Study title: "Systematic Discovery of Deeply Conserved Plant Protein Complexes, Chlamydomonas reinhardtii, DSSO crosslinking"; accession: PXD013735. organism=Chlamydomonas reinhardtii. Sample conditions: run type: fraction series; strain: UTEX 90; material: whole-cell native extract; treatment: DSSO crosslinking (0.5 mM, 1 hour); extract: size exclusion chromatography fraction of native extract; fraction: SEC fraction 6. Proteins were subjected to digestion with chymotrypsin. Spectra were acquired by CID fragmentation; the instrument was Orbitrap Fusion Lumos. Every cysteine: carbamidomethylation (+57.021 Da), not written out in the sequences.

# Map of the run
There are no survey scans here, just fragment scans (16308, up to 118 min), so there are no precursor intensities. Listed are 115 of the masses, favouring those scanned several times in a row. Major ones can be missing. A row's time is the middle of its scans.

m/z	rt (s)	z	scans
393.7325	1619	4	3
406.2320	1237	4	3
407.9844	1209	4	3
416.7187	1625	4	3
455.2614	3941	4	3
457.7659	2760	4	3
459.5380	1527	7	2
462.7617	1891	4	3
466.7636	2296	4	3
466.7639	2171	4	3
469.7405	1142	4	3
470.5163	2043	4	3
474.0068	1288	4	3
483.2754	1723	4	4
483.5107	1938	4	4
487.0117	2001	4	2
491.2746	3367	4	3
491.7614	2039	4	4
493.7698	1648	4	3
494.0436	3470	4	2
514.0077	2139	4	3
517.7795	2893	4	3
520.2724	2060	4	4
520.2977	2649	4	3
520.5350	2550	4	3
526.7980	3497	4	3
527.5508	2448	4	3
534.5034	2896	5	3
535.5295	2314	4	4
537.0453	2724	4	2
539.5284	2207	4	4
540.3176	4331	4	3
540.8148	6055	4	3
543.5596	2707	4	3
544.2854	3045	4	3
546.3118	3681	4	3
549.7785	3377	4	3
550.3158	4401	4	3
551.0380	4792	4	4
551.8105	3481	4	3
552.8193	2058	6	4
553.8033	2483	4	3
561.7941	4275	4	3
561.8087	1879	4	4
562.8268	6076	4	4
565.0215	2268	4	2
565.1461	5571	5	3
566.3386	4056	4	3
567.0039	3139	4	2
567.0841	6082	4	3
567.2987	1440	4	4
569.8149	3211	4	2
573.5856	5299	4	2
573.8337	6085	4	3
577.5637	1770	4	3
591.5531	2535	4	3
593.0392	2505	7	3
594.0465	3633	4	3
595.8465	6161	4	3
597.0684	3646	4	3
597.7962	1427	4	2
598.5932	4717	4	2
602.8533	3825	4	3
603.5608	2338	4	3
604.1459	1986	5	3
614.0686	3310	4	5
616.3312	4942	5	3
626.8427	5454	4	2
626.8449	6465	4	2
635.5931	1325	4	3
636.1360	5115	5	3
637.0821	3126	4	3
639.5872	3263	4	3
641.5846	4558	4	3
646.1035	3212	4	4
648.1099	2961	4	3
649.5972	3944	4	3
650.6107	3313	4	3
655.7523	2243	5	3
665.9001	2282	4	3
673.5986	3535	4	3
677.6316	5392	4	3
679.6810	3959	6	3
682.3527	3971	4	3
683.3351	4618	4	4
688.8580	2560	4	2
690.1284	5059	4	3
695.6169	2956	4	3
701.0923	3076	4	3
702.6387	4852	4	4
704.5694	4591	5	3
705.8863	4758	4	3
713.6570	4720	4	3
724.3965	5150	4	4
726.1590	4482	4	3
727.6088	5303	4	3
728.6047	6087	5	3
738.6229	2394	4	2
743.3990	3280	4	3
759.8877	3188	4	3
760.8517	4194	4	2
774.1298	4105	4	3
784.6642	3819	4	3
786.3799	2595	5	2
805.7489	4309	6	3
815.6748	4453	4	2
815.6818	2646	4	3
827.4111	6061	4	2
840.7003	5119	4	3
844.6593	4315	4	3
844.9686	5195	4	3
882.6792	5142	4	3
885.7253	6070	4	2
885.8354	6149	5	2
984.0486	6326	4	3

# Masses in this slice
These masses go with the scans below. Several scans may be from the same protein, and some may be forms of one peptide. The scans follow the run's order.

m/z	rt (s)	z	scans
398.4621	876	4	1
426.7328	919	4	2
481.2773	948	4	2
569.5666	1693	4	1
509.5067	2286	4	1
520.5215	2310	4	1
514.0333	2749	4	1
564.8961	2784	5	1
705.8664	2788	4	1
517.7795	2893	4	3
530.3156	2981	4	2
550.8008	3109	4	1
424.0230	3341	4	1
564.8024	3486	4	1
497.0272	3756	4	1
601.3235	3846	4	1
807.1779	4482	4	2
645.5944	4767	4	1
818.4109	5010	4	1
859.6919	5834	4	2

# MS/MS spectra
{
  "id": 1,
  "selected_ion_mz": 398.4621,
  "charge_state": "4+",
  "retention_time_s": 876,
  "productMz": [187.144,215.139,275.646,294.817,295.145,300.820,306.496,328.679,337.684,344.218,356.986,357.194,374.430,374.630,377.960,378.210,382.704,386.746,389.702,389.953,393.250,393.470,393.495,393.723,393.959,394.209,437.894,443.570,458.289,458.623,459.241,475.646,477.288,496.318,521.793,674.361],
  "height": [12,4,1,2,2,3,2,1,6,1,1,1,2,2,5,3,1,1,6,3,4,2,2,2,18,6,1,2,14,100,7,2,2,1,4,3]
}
Peaks accounted for: 674.361 y6; 337.684 y6²⁺; 459.241 b7²⁺; 306.496 b7³⁺; 443.570 b11³⁺; 328.679 y6-H2O²⁺; 393.959 prec-H2O⁴⁺; 394.209 prec-NH3⁴⁺
Assignment: RKRM[Oxidation]NTNPTRGPF 60%; alternatively other 40%

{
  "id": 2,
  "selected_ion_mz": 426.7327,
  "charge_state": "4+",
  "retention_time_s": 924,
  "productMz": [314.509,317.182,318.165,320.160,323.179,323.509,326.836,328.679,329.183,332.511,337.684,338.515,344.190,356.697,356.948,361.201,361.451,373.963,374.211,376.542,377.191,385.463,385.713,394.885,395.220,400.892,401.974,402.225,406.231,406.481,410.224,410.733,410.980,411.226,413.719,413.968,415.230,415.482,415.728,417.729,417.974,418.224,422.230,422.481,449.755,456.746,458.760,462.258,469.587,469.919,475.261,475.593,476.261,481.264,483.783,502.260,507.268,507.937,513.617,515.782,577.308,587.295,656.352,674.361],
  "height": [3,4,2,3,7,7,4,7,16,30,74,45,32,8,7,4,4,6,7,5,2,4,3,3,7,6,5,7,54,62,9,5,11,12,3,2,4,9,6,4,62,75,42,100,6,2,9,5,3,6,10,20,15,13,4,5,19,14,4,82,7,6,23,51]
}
Peaks accounted for: 320.160 y3 +GPF; 476.261 y4 +R; 577.308 y5 +T; 674.361 y6 +P; 337.684 y6²⁺; 458.760 b7²⁺; 515.782 b8²⁺ +N; 344.190 b8³⁺; 376.542 b9³⁺ +P; 410.224 b10³⁺ +T; 462.258 b11³⁺ +R; 481.264 b12³⁺ +G; 513.617 b13³⁺ +P; 656.352 y6-H2O; 328.679 y6-H2O²⁺; 449.755 b7-H2O²⁺; 507.268 b8-NH3²⁺; 410.733 prec-CH4SO⁴⁺; 422.230 prec-H2O⁴⁺; 422.481 prec-NH3⁴⁺
Assignment: LRKRM[Oxidation]NTNPTRGPF 99%

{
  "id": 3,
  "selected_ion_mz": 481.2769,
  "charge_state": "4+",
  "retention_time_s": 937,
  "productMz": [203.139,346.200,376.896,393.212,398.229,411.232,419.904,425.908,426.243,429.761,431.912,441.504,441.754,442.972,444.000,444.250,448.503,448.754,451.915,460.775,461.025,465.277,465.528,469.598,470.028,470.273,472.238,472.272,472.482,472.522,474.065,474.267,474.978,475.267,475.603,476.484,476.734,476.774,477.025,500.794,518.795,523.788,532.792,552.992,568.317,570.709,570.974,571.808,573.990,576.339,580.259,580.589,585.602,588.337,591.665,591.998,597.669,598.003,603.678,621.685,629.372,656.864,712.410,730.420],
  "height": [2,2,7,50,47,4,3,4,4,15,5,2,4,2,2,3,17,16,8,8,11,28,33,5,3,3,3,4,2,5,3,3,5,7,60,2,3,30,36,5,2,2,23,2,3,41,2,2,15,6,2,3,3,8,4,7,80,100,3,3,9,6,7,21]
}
Peaks accounted for: 203.139 y2 +AL; 629.372 y7; 730.420 y8 +T; 429.761 y9²⁺ +K; 532.792 b9²⁺; 398.229 b10³⁺ +K; 431.912 b11³⁺ +T; 573.990 b16³⁺; 597.669 b17³⁺ +A; 712.410 y8-H2O; 523.788 b9-H2O²⁺; 465.277 prec-CH4SO⁴⁺; 476.774 prec-H2O⁴⁺; 477.025 prec-NH3⁴⁺; 465.528 prec-CH4SO⁴⁺ iso1; 598.003 b17³⁺ iso1
Assignment: RTVRGM[Oxidation]IPHKTARGAAAL 90%

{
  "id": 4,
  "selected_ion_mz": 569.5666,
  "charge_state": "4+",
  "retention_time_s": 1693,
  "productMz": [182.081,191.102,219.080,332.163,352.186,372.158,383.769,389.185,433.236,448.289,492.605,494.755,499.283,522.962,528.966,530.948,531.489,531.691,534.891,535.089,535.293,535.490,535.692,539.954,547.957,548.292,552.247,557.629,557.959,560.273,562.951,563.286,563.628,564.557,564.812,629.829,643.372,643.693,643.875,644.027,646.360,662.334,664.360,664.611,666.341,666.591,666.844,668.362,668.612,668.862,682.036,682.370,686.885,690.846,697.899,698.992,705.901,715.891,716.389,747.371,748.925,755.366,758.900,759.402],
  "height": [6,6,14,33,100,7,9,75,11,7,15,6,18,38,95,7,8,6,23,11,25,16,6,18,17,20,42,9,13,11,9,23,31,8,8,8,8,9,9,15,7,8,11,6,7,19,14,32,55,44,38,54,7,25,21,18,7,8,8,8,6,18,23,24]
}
Peaks accounted for: 182.081 y1 +Y; 433.236 y7²⁺; 662.334 y11²⁺; 690.846 y12²⁺ +G; 755.366 y13²⁺ +E; 383.769 b7²⁺; 448.289 b8²⁺ +E; 705.901 b13²⁺
Assignment: IKRVVAVEGDTIEVRNGRTY 90%

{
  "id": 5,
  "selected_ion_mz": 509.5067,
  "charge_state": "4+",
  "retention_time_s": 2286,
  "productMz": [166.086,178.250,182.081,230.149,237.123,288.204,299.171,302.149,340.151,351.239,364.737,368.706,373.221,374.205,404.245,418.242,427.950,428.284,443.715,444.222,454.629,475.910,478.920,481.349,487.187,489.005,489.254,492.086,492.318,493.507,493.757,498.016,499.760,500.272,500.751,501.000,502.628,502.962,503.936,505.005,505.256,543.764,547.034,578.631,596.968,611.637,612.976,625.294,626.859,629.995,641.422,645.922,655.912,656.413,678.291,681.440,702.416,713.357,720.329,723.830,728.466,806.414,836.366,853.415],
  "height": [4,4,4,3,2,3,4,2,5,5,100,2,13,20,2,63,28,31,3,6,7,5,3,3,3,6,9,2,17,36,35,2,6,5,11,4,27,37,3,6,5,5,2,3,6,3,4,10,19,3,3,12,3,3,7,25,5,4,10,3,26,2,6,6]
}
Peaks accounted for: 182.081 y1 +Y; 543.764 y9²⁺; 625.294 y10²⁺ +Y; 596.968 y16³⁺; 629.995 y17³⁺ +V; 493.507 prec-CH4SO⁴⁺; 505.005 prec-H2O⁴⁺; 505.256 prec-NH3⁴⁺; 493.757 prec-CH4SO⁴⁺ iso1
Assignment: M[Oxidation]VRIGGGVYPDHIKEANY 60%; alternatively other 40%

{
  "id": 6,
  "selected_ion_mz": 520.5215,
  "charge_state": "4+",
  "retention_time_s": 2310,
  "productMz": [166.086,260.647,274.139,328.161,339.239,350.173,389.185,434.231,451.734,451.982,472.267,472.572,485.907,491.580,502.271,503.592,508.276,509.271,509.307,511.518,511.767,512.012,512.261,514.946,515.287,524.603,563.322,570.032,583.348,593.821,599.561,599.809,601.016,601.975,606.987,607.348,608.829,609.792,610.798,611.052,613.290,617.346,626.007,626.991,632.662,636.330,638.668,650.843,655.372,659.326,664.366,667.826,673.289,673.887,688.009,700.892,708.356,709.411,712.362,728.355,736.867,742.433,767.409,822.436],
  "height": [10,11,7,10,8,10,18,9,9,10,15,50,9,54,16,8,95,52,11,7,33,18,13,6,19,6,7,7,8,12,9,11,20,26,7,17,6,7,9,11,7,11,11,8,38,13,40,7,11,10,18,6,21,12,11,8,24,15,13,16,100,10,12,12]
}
Peaks accounted for: 166.086 y1 +F; 508.276 y4 +DKV; 607.348 y5 +V; 664.366 y6 +G; 606.987 y16³⁺; 593.821 b10²⁺; 650.843 b11²⁺ +N; 434.231 b11³⁺; 708.356 b12²⁺ +D; 472.572 b12³⁺; 736.867 b13²⁺ +G; 491.580 b13³⁺; 524.603 b14³⁺ +V; 638.668 b17³⁺ +DKV; 728.355 b13-NH3²⁺
Assignment: IM[Oxidation]TRLARQAENDGVDKVF 90%

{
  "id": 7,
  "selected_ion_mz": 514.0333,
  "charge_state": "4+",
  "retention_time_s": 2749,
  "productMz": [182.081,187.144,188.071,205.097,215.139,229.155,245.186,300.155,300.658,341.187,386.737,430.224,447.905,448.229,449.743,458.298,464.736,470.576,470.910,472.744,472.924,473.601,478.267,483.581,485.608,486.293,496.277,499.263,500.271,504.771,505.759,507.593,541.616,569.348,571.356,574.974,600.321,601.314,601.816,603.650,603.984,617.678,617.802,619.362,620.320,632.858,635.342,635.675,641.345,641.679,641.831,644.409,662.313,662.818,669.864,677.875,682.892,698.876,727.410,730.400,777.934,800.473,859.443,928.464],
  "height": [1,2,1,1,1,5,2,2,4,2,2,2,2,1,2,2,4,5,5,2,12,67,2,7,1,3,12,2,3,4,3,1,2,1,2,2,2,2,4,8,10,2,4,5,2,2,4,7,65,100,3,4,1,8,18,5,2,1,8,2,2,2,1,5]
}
Peaks accounted for: 245.186 y2 +IL; 644.409 y6; 386.737 y7²⁺ +Q; 677.875 y12²⁺; 727.410 y13²⁺ +V; 777.934 y14²⁺ +T; 499.263 b4; 300.658 b5²⁺ +T; 470.576 b12³⁺; 541.616 b14³⁺ +GR; 603.650 b16³⁺ +VS; 641.345 b17³⁺ +I; 341.187 b6-H2O²⁺; 470.910 b12³⁺ iso1; 603.984 b16³⁺ iso1; 641.679 b17³⁺ iso1
Assignment: DRQVTVDRPDVQGRVSIL 90%

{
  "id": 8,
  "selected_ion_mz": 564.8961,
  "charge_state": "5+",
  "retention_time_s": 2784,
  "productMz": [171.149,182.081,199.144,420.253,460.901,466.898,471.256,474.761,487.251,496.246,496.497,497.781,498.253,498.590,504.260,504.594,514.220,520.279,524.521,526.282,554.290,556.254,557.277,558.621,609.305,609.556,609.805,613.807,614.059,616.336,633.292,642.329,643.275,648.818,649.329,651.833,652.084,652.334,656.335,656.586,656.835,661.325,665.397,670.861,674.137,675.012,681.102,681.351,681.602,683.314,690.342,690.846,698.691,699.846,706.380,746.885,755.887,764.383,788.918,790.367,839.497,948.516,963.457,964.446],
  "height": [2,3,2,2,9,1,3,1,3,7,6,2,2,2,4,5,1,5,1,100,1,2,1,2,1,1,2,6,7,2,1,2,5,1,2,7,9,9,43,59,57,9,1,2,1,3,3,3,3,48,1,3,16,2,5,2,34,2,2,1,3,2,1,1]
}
Peaks accounted for: 182.081 y1 +Y; 661.325 y17³⁺; 199.144 b2 +VV; 839.497 b9; 420.253 b9²⁺; 171.149 a2
Assignment: VVGLGDKVAPTDIEEGM[Oxidation]RVGVDRTKY 60%; alternatively other 40%

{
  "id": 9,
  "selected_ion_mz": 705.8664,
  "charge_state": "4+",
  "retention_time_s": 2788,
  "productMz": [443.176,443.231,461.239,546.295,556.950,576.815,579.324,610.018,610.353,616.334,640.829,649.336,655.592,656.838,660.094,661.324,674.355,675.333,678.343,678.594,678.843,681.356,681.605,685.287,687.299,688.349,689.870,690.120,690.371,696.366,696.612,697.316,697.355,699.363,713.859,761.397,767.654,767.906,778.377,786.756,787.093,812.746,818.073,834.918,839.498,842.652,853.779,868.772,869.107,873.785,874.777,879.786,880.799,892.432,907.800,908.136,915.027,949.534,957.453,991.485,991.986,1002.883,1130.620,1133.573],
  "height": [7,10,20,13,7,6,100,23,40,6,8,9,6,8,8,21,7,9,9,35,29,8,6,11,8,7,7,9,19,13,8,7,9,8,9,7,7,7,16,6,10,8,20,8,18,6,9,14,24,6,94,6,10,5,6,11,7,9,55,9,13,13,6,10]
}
Peaks accounted for: 649.336 y11²⁺; 713.859 y12²⁺ +E; 778.377 y13²⁺ +E; 834.918 y14²⁺ +I; 556.950 y14³⁺; 892.432 y15²⁺ +D; 991.485 y17²⁺ +PT; 661.324 y17³⁺; 818.073 y22³⁺; 874.777 y24³⁺ +GL; 907.800 y25³⁺ +V; 839.498 b9; 576.815 b12²⁺ +PTD; 640.829 y11-NH3²⁺; 689.870 prec-CH4SO⁴⁺; 690.120 prec-CH4SO⁴⁺ iso1; 690.371 prec-CH4SO⁴⁺ iso2; 908.136 y25³⁺ iso1; 991.986 y17²⁺ iso1
Assignment: VVGLGDKVAPTDIEEGM[Oxidation]RVGVDRTKY 90%

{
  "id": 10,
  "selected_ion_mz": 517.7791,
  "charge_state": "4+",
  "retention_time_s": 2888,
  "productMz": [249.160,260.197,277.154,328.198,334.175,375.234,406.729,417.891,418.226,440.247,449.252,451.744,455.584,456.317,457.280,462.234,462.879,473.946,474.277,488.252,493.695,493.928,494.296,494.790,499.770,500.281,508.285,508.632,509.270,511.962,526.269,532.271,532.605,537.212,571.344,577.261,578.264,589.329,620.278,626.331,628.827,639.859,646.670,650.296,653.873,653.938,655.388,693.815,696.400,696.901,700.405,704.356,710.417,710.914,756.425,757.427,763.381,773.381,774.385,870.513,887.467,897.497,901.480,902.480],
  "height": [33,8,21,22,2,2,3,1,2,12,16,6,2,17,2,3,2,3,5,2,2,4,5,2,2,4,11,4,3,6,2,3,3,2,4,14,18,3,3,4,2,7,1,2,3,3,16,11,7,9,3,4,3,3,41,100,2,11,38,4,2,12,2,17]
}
Peaks accounted for: 375.234 y3 +RSL; 589.329 y5 +DV; 704.356 y6 +D; 628.827 y11²⁺; 406.729 b7²⁺; 626.331 b11²⁺; 417.891 b11³⁺; 455.584 b12³⁺ +L; 493.928 b13³⁺ +D; 532.271 b14³⁺ +D; 457.280 y4-NH3; 418.226 b11³⁺ iso1; 532.605 b14³⁺ iso1
Assignment: KGGLRYHPQVDLDDVRSL 90%

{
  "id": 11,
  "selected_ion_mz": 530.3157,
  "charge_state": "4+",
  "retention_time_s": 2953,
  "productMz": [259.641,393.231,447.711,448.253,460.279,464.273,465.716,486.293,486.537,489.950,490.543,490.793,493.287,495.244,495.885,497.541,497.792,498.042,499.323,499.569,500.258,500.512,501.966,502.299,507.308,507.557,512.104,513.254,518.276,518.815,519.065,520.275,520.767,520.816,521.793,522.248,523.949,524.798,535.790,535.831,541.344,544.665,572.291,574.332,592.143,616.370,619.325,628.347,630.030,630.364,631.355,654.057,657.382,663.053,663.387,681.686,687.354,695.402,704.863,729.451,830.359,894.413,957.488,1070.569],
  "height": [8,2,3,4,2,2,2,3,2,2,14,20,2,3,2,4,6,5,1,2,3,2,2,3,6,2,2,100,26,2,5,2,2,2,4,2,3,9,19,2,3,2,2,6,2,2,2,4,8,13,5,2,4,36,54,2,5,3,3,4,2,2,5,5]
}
Peaks accounted for: 616.370 y6; 729.451 y7 +I; 486.293 y9²⁺ +NK; 535.831 y10²⁺ +V; 460.279 b8²⁺; 524.798 b9²⁺ +E; 574.332 b10²⁺ +V; 631.355 b11²⁺ +N; 695.402 b12²⁺ +K; 630.030 b17³⁺; 663.053 b18³⁺ +V; 630.364 b17³⁺ iso1; 663.387 b18³⁺ iso1
Assignment: RVRPPALEEVNKIKEGAVL 90%

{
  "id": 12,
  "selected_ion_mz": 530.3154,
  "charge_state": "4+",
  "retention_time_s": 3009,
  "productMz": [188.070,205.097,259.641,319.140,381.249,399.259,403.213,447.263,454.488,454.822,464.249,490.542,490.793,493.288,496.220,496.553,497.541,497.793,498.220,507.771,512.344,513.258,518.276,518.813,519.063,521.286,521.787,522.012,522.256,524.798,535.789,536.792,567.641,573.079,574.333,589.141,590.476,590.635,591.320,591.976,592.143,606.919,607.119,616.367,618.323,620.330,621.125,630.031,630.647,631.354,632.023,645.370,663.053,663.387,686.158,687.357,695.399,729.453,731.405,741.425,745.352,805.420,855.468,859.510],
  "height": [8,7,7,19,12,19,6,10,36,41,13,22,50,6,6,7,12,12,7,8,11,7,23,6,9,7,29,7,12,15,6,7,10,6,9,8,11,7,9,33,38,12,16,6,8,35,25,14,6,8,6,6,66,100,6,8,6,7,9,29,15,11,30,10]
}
Same precursor as scan 11. Shared peaks include that scan's b9²⁺, b10²⁺, b11²⁺, b12²⁺, b17³⁺, b18³⁺, y6 and y7.
Peaks accounted for: 616.367 y6; 729.453 y7 +I; 524.798 b9²⁺; 574.333 b10²⁺ +V; 631.354 b11²⁺ +N; 695.399 b12²⁺ +K; 630.031 b17³⁺; 663.053 b18³⁺ +V; 663.387 b18³⁺ iso1
Assignment: RVRPPALEEVNKIKEGAVL 90%

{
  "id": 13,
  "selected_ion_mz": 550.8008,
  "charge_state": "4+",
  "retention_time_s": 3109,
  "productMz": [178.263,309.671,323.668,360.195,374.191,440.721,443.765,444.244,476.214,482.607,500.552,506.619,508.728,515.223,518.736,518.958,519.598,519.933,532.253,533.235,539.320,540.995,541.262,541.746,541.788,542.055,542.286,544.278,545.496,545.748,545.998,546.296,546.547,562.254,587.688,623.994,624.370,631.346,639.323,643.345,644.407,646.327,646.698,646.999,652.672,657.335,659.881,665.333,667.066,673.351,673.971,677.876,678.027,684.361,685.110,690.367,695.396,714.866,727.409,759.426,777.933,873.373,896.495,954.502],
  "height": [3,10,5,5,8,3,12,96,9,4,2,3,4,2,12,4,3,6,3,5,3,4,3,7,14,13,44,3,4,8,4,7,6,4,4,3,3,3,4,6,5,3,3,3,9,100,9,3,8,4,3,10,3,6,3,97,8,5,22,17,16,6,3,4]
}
Relative to scan 7, this peptide measures about 147.07 Da heavier. Recurring here: scan 7's y6, y12²⁺, y13²⁺ and y14²⁺. Shifted by that mass, divided by the ion's charge: scan 7's b4 to 646.327 (b5 here), b5²⁺ to 374.191 (b6²⁺ here), b12³⁺ to 519.598 (b13³⁺ here), b16³⁺ to 652.672 (b17³⁺ here), b17³⁺ to 690.367 (b18³⁺ here).
Peaks accounted for: 644.407 y6; 677.876 y12²⁺; 727.409 y13²⁺ +V; 777.933 y14²⁺ +T; 518.958 y14³⁺; 646.698 y17³⁺ +RQV; 646.327 b5; 323.668 b5²⁺; 374.191 b6²⁺ +T; 665.333 b11²⁺; 714.866 b12²⁺ +V; 519.598 b13³⁺ +Q; 652.672 b17³⁺; 690.367 b18³⁺ +I; 546.296 prec-H2O⁴⁺; 546.547 prec-NH3⁴⁺
Assignment: FDRQVTVDRPDVQGRVSIL 99%

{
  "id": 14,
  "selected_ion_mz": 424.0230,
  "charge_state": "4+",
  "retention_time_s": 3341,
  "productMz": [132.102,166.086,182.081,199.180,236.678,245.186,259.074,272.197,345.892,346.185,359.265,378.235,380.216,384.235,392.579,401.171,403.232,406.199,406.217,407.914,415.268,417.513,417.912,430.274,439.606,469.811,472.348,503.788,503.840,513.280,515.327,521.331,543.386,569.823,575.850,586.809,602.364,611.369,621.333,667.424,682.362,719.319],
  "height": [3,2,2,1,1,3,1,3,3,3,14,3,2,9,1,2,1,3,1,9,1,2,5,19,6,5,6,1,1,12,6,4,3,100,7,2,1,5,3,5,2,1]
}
Peaks accounted for: 132.102 y1 +L; 359.265 y3 +KV; 472.348 y4 +L; 236.678 y4²⁺; 543.386 y5 +A; 272.197 y5²⁺; 378.235 y7²⁺ +PD; 469.811 b8²⁺; 345.892 b9³⁺ +P; 575.850 b10²⁺ +D; 384.235 b10³⁺; 611.369 b11²⁺ +A; 407.914 b11³⁺; 521.331 b14³⁺ +LKV; 602.364 b11-H2O²⁺
Assignment: DKVKRLVVPDALKVL 90%

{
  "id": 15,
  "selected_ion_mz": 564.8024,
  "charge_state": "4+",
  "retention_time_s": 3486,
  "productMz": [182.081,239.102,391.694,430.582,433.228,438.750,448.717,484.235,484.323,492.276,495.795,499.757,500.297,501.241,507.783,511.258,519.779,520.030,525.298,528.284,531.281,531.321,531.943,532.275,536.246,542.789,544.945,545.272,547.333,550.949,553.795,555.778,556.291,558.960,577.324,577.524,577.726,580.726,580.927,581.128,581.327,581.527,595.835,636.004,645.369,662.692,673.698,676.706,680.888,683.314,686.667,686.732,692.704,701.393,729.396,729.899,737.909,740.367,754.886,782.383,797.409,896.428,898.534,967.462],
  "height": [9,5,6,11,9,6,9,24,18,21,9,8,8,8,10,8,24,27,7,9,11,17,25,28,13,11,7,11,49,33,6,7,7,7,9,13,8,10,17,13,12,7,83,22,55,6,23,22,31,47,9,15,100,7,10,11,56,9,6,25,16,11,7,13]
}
Peaks accounted for: 495.795 y8²⁺; 595.835 y10²⁺ +EA; 645.369 y11²⁺ +V; 430.582 y11³⁺; 680.888 y12²⁺ +A; 737.909 y13²⁺ +N; 492.276 y13³⁺; 525.298 y14³⁺ +V; 536.246 b4; 683.314 b5 +F; 782.383 b6 +V; 391.694 b6²⁺; 896.428 b7 +N; 448.717 b7²⁺; 967.462 b8 +A; 484.235 b8²⁺; 729.396 y13-NH3²⁺; 729.899 y13-NH3²⁺ iso1
Assignment: RYSEFVNAVEAGKVERVRF 90%

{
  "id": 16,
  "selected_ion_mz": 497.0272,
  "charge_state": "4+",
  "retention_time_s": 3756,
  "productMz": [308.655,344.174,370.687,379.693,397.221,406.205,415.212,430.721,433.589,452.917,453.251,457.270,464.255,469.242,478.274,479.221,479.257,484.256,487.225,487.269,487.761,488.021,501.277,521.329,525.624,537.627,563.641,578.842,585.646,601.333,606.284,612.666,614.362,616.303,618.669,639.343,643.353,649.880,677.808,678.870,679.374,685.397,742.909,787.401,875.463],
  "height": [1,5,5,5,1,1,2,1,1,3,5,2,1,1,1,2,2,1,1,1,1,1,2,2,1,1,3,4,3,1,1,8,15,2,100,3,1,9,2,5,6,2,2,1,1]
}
Peaks accounted for: 521.329 y9²⁺; 578.842 y10²⁺ +D; 614.362 y11²⁺ +A; 649.880 y12²⁺ +A; 433.589 y12³⁺; 685.397 y13²⁺ +A; 457.270 y13³⁺; 742.909 y14²⁺ +D; 501.277 b5; 616.303 b6 +D; 308.655 b6²⁺; 344.174 b7²⁺ +A; 379.693 b8²⁺ +A; 415.212 b9²⁺ +A; 537.627 b15³⁺; 585.646 b17³⁺ +GS; 618.669 b18³⁺ +V; 484.256 b5-NH3; 370.687 b8-H2O²⁺; 406.205 b9-H2O²⁺
Assignment: TRTAADAAADIRRLQGSVL 99%

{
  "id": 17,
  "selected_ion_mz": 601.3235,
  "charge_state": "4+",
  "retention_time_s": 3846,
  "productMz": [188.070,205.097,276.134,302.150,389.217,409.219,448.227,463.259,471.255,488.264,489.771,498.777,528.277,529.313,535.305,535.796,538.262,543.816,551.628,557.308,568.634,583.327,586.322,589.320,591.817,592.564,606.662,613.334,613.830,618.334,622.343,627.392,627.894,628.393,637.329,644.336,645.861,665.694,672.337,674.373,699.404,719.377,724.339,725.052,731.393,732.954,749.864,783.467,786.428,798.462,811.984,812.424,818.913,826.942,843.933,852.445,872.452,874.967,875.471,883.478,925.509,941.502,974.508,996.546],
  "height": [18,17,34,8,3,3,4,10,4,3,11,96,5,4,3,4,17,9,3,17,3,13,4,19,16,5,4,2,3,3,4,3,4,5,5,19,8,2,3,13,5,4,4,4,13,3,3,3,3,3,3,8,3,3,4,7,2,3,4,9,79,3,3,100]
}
Peaks accounted for: 409.219 y3 +SRF; 538.262 y4 +E; 637.329 y5 +V; 589.320 y10²⁺; 645.861 y11²⁺ +I; 674.373 y12²⁺ +G; 731.393 y13²⁺ +N; 852.445 y16²⁺ +GGQ; 568.634 y16³⁺; 725.052 y20³⁺; 586.322 b5; 699.404 b6 +L; 941.502 b9 +GGQ; 471.255 b9²⁺; 528.277 b10²⁺ +N; 613.334 b12²⁺ +GI; 826.942 b16²⁺; 551.628 b16³⁺; 883.478 b17²⁺ +L; 622.343 b18³⁺ +V; 843.933 y16-NH3²⁺; 874.967 b17-NH3²⁺; 613.830 b12²⁺ iso1; 875.471 b17-NH3²⁺ iso1
Assignment: TKLNELGGQNGIGRVDLVESRF 99%

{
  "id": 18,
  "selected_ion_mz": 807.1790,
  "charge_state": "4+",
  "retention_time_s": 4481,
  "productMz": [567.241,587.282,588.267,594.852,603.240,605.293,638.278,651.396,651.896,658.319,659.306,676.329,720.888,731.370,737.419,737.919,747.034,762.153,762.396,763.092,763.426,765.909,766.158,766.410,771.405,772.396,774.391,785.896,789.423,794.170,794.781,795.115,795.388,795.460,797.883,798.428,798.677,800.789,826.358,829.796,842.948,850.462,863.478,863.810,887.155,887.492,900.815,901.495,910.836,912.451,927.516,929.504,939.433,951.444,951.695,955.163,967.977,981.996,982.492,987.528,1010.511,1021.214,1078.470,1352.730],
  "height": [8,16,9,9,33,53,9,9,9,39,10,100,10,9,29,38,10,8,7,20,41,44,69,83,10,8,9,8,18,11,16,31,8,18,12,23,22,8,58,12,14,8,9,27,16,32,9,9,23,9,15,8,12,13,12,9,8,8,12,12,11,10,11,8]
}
Peaks accounted for: 567.241 y5; 638.278 y6 +A; 826.358 y8 +ST; 594.852 b10²⁺; 651.396 b11²⁺ +L; 737.419 b13²⁺ +GD; 850.462 b15²⁺ +PE; 929.504 b17²⁺ +TG; 763.092 b21³⁺; 800.789 b22³⁺ +I; 829.796 b23³⁺ +S; 863.478 b24³⁺ +T; 887.155 b25³⁺ +A; 910.836 b26³⁺ +A; 887.492 b7-H2O; 651.896 b11²⁺ iso1; 737.919 b13²⁺ iso1; 763.426 b21³⁺ iso1; 863.810 b24³⁺ iso1
Assignment: [Acetyl]-AHQRTIRIAVLGDPETGKTSLISTAANDTF 90%

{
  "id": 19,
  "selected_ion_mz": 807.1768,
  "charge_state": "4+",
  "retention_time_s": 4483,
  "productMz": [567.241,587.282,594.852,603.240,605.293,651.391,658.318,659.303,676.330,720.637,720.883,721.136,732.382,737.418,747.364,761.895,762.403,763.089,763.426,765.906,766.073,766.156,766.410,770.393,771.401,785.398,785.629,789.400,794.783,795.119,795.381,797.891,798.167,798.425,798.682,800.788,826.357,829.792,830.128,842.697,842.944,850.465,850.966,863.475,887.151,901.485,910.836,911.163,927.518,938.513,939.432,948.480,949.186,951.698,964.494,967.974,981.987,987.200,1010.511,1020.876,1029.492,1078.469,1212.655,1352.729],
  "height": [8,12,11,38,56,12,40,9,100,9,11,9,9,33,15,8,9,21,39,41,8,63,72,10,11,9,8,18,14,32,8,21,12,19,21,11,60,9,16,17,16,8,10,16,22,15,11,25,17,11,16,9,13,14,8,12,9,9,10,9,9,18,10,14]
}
The same precursor as scan 18 and at about the same time. Shared peaks include that scan's b21³⁺, b22³⁺, b23³⁺, b24³⁺, b25³⁺, b26³⁺, y5 and y8.
Peaks accounted for: 567.241 y5; 826.357 y8 +STA; 939.432 y9 +I; 594.852 b10²⁺; 651.391 b11²⁺ +L; 737.418 b13²⁺ +GD; 850.465 b15²⁺ +PE; 763.089 b21³⁺; 800.788 b22³⁺ +I; 829.792 b23³⁺ +S; 863.475 b24³⁺ +T; 887.151 b25³⁺ +A; 910.836 b26³⁺ +A; 987.200 b28³⁺ +ND; 1020.876 b29³⁺ +T; 732.382 b6-NH3; 763.426 b21³⁺ iso1; 830.128 b23³⁺ iso1; 850.966 b15²⁺ iso1; 911.163 b26³⁺ iso1
Assignment: [Acetyl]-AHQRTIRIAVLGDPETGKTSLISTAANDTF 90%

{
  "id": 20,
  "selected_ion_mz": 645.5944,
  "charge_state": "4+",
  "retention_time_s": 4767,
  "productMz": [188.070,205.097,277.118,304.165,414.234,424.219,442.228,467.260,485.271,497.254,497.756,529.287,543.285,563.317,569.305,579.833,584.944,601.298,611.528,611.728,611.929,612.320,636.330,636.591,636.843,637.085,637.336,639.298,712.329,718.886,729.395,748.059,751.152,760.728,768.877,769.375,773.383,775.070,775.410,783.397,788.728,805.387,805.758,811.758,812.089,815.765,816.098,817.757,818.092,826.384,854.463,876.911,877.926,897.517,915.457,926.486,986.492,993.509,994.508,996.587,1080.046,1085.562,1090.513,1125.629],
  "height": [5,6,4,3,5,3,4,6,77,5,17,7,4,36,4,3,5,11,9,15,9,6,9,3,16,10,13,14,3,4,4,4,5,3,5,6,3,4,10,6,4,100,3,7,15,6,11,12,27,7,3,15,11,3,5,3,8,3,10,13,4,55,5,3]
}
Peaks accounted for: 718.886 y12²⁺; 854.463 y15²⁺ +GTI; 926.486 y17²⁺ +GS; 775.070 y21³⁺; 817.757 y22³⁺ +Q; 485.271 b4; 773.383 b15²⁺; 467.260 b4-H2O; 775.410 y21³⁺ iso1; 818.092 y22³⁺ iso1
Assignment: KQIDKDGSGTISVSELEQELKKF 90%

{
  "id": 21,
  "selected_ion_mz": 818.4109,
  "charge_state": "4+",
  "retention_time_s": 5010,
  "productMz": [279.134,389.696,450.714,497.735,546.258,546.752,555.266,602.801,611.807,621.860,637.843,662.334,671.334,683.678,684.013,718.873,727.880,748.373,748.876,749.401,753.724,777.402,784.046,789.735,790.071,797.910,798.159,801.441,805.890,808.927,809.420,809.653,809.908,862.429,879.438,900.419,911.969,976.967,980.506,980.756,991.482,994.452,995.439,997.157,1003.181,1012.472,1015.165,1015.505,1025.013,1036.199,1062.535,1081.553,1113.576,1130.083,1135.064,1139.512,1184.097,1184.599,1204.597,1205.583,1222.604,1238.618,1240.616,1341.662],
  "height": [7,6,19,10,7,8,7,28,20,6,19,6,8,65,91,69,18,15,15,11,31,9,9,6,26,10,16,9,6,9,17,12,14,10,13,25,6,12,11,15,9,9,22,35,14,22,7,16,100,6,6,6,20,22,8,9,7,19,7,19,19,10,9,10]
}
Peaks accounted for: 748.373 y12²⁺; 805.890 y13²⁺ +D; 862.429 y14²⁺ +L; 911.969 y15²⁺ +V; 1025.013 y17²⁺ +PE; 683.678 y17³⁺; 1081.553 y18²⁺ +L; 1130.083 y19²⁺ +P; 753.724 y19³⁺; 991.482 y25³⁺; 1015.165 y26³⁺ +A; 1012.472 b9; 555.266 b10²⁺ +P; 1222.604 b11 +L; 611.807 b11²⁺; 389.696 b7-H2O²⁺; 994.452 b9-H2O; 995.439 b9-NH3; 497.735 b9-H2O²⁺; 546.258 b10-H2O²⁺; 546.752 b10-NH3²⁺; 1204.597 b11-H2O; 1205.583 b11-NH3; 602.801 b11-H2O²⁺; 879.438 b16-H2O²⁺; 684.013 y17³⁺ iso1; 748.876 y12²⁺ iso1; 1015.505 y26³⁺ iso1
Assignment: QVAREPDSEPLPEVLDPEIEDM[Oxidation]IRSVKY 90%

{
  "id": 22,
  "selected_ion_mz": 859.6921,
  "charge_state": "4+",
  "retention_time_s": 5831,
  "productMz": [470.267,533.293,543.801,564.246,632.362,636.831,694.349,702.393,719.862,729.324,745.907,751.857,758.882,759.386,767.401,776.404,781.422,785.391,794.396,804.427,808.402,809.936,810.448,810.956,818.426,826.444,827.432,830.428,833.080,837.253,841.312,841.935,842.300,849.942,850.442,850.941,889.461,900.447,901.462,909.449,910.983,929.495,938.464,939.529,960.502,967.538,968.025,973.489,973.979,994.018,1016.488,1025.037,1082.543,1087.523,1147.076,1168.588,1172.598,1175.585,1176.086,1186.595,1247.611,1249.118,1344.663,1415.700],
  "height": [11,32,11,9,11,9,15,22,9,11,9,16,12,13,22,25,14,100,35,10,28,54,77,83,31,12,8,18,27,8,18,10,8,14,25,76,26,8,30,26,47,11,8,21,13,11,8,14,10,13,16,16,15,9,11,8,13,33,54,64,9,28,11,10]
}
Peaks accounted for: 702.393 y12²⁺; 745.907 y13²⁺ +S; 781.422 y14²⁺ +A; 809.936 y15²⁺ +G; 910.983 y17²⁺ +TT; 967.538 y18²⁺ +I; 1025.037 y19²⁺ +D; 1082.543 y20²⁺ +D; 1147.076 y21²⁺ +E; 1175.585 y22²⁺ +G; 1249.118 y23²⁺ +F; 833.080 y23³⁺; 826.444 b8; 939.529 b9 +I; 470.267 b9²⁺; 543.801 b10²⁺ +F; 636.831 b12²⁺ +GE; 694.349 b13²⁺ +D; 751.857 b14²⁺ +D; 808.402 b15²⁺ +I; 909.449 b17²⁺ +TT; 973.489 b19²⁺ +GA; 900.447 b17-H2O²⁺; 1176.086 y22²⁺ iso1
Assignment: GGRIAEELIFGEDDITTGASGDFQQVTRIARL 90%

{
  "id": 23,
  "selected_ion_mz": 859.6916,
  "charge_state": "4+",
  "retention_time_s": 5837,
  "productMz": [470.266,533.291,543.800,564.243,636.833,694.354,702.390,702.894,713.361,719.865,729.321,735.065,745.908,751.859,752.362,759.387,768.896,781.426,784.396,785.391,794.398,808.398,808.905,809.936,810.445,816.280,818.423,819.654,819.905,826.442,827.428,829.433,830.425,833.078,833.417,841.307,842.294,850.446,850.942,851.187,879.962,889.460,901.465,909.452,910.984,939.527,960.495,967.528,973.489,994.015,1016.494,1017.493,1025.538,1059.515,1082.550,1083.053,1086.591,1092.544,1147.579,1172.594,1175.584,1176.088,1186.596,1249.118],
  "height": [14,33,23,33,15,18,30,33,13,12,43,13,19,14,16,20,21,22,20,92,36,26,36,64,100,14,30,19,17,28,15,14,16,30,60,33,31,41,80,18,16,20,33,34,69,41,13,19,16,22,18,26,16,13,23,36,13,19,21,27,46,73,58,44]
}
The same precursor as scan 22 and at about the same time. Recurring here: scan 22's y14²⁺, y15²⁺, y17²⁺, y18²⁺, y20²⁺, y22²⁺, y23²⁺ and y23³⁺.
Peaks accounted for: 702.390 y12²⁺; 745.908 y13²⁺ +S; 781.426 y14²⁺ +A; 809.936 y15²⁺ +G; 910.984 y17²⁺ +TT; 967.528 y18²⁺ +I; 1082.550 y20²⁺ +DD; 1175.584 y22²⁺ +GE; 1249.118 y23²⁺ +F; 833.078 y23³⁺; 713.361 b7; 826.442 b8 +L; 939.527 b9 +I; 470.266 b9²⁺; 1086.591 b10 +F; 543.800 b10²⁺; 636.833 b12²⁺ +GE; 751.859 b14²⁺ +DD; 808.398 b15²⁺ +I; 909.452 b17²⁺ +TT; 702.894 y12²⁺ iso1; 752.362 b14²⁺ iso1; 808.905 b15²⁺ iso1; 810.445 y15²⁺ iso1; 833.417 y23³⁺ iso1; 1083.053 y20²⁺ iso1; 1176.088 y22²⁺ iso1
Assignment: GGRIAEELIFGEDDITTGASGDFQQVTRIARL 90%

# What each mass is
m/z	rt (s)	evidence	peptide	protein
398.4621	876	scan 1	RKRM[Oxidation]NTNPTRGPF (uncertain)	60S ribosomal protein L13a (A0A2K3D4X3), if the peptide is right
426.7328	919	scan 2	LRKRM[Oxidation]NTNPTRGPF	60S ribosomal protein L13a (A0A2K3D4X3)
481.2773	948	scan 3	RTVRGM[Oxidation]IPHKTARGAAAL	60S ribosomal protein L13a (A0A2K3D4X3)
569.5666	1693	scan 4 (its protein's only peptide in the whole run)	IKRVVAVEGDTIEVRNGRTY	signal peptidase I (A0A2K3DKT7) (rests on one peptide)
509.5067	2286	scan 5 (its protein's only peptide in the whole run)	M[Oxidation]VRIGGGVYPDHIKEANY (uncertain)	dolichyl-diphosphooligosaccharide--protein glycotransferase (A0A2K3DJV9), if the peptide is right (rests on one peptide)
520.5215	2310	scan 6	IM[Oxidation]TRLARQAENDGVDKVF	Mce/MlaD domain-containing protein (A0A2K3CSB1)
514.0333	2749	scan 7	DRQVTVDRPDVQGRVSIL	AAA+ ATPase domain-containing protein (A8IL08)
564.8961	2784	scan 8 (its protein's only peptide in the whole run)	VVGLGDKVAPTDIEEGM[Oxidation]RVGVDRTKY (uncertain)	AAA+ ATPase domain-containing protein (A8IV67), if the peptide is right (rests on one peptide)
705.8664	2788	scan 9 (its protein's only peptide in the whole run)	VVGLGDKVAPTDIEEGM[Oxidation]RVGVDRTKY	AAA+ ATPase domain-containing protein (A8IV67) (rests on one peptide)
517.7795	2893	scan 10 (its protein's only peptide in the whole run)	KGGLRYHPQVDLDDVRSL	Glutamate dehydrogenase (A0A2K3DS23) (rests on one peptide)
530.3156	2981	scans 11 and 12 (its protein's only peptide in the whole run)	RVRPPALEEVNKIKEGAVL	NAD(P) transhydrogenase, mitochondrial (A8JCP5) (rests on one peptide)
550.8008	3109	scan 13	FDRQVTVDRPDVQGRVSIL	AAA+ ATPase domain-containing protein (A8IL08)
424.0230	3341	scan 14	DKVKRLVVPDALKVL	60S ribosomal protein L13a (A0A2K3D4X3)
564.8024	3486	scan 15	RYSEFVNAVEAGKVERVRF	AAA+ ATPase domain-containing protein (A8IL08)
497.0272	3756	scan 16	TRTAADAAADIRRLQGSVL	Mce/MlaD domain-containing protein (A0A2K3CSB1)
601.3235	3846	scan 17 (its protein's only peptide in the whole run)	TKLNELGGQNGIGRVDLVESRF	argininosuccinate synthase (A8J506) (rests on one peptide)
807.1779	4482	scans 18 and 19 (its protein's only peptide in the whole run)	[Acetyl]-AHQRTIRIAVLGDPETGKTSLISTAANDTF	EF-hand domain-containing protein (A0A2K3DHN4) (rests on one peptide)
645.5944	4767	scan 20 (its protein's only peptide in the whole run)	KQIDKDGSGTISVSELEQELKKF	CrCDPK1 (rests on one peptide)
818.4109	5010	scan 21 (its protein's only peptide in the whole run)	QVAREPDSEPLPEVLDPEIEDM[Oxidation]IRSVKY	GMP phosphodiesterase delta subunit domain-containing protein (A8JFW5) (rests on one peptide)
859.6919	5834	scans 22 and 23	GGRIAEELIFGEDDITTGASGDFQQVTRIARL	AAA+ ATPase domain-containing protein (A8IL08)

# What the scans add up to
- Scans 2, 3 and 14: 3 peptides of 60S ribosomal protein L13a (CHLRE_12g532550v5, A0A2K3D4X3). These scans cover residues 44-57, 68-85 and 99-113 of its 173 residues. Scan 1 may belong here too.
- Scans 6 and 16: 2 peptides of Mce/MlaD domain-containing protein (CHLRE_16g694400v5, A0A2K3CSB1). These scans cover residues 191-208 and 255-273 of its 328 residues.
- Scans 7, 13, 15, 22 and 23: 4 peptides of AAA+ ATPase domain-containing protein (CHLRE_12g485800v5, A8IL08). These scans cover residues 132-150, 421-439 and 582-613 of its 727 residues.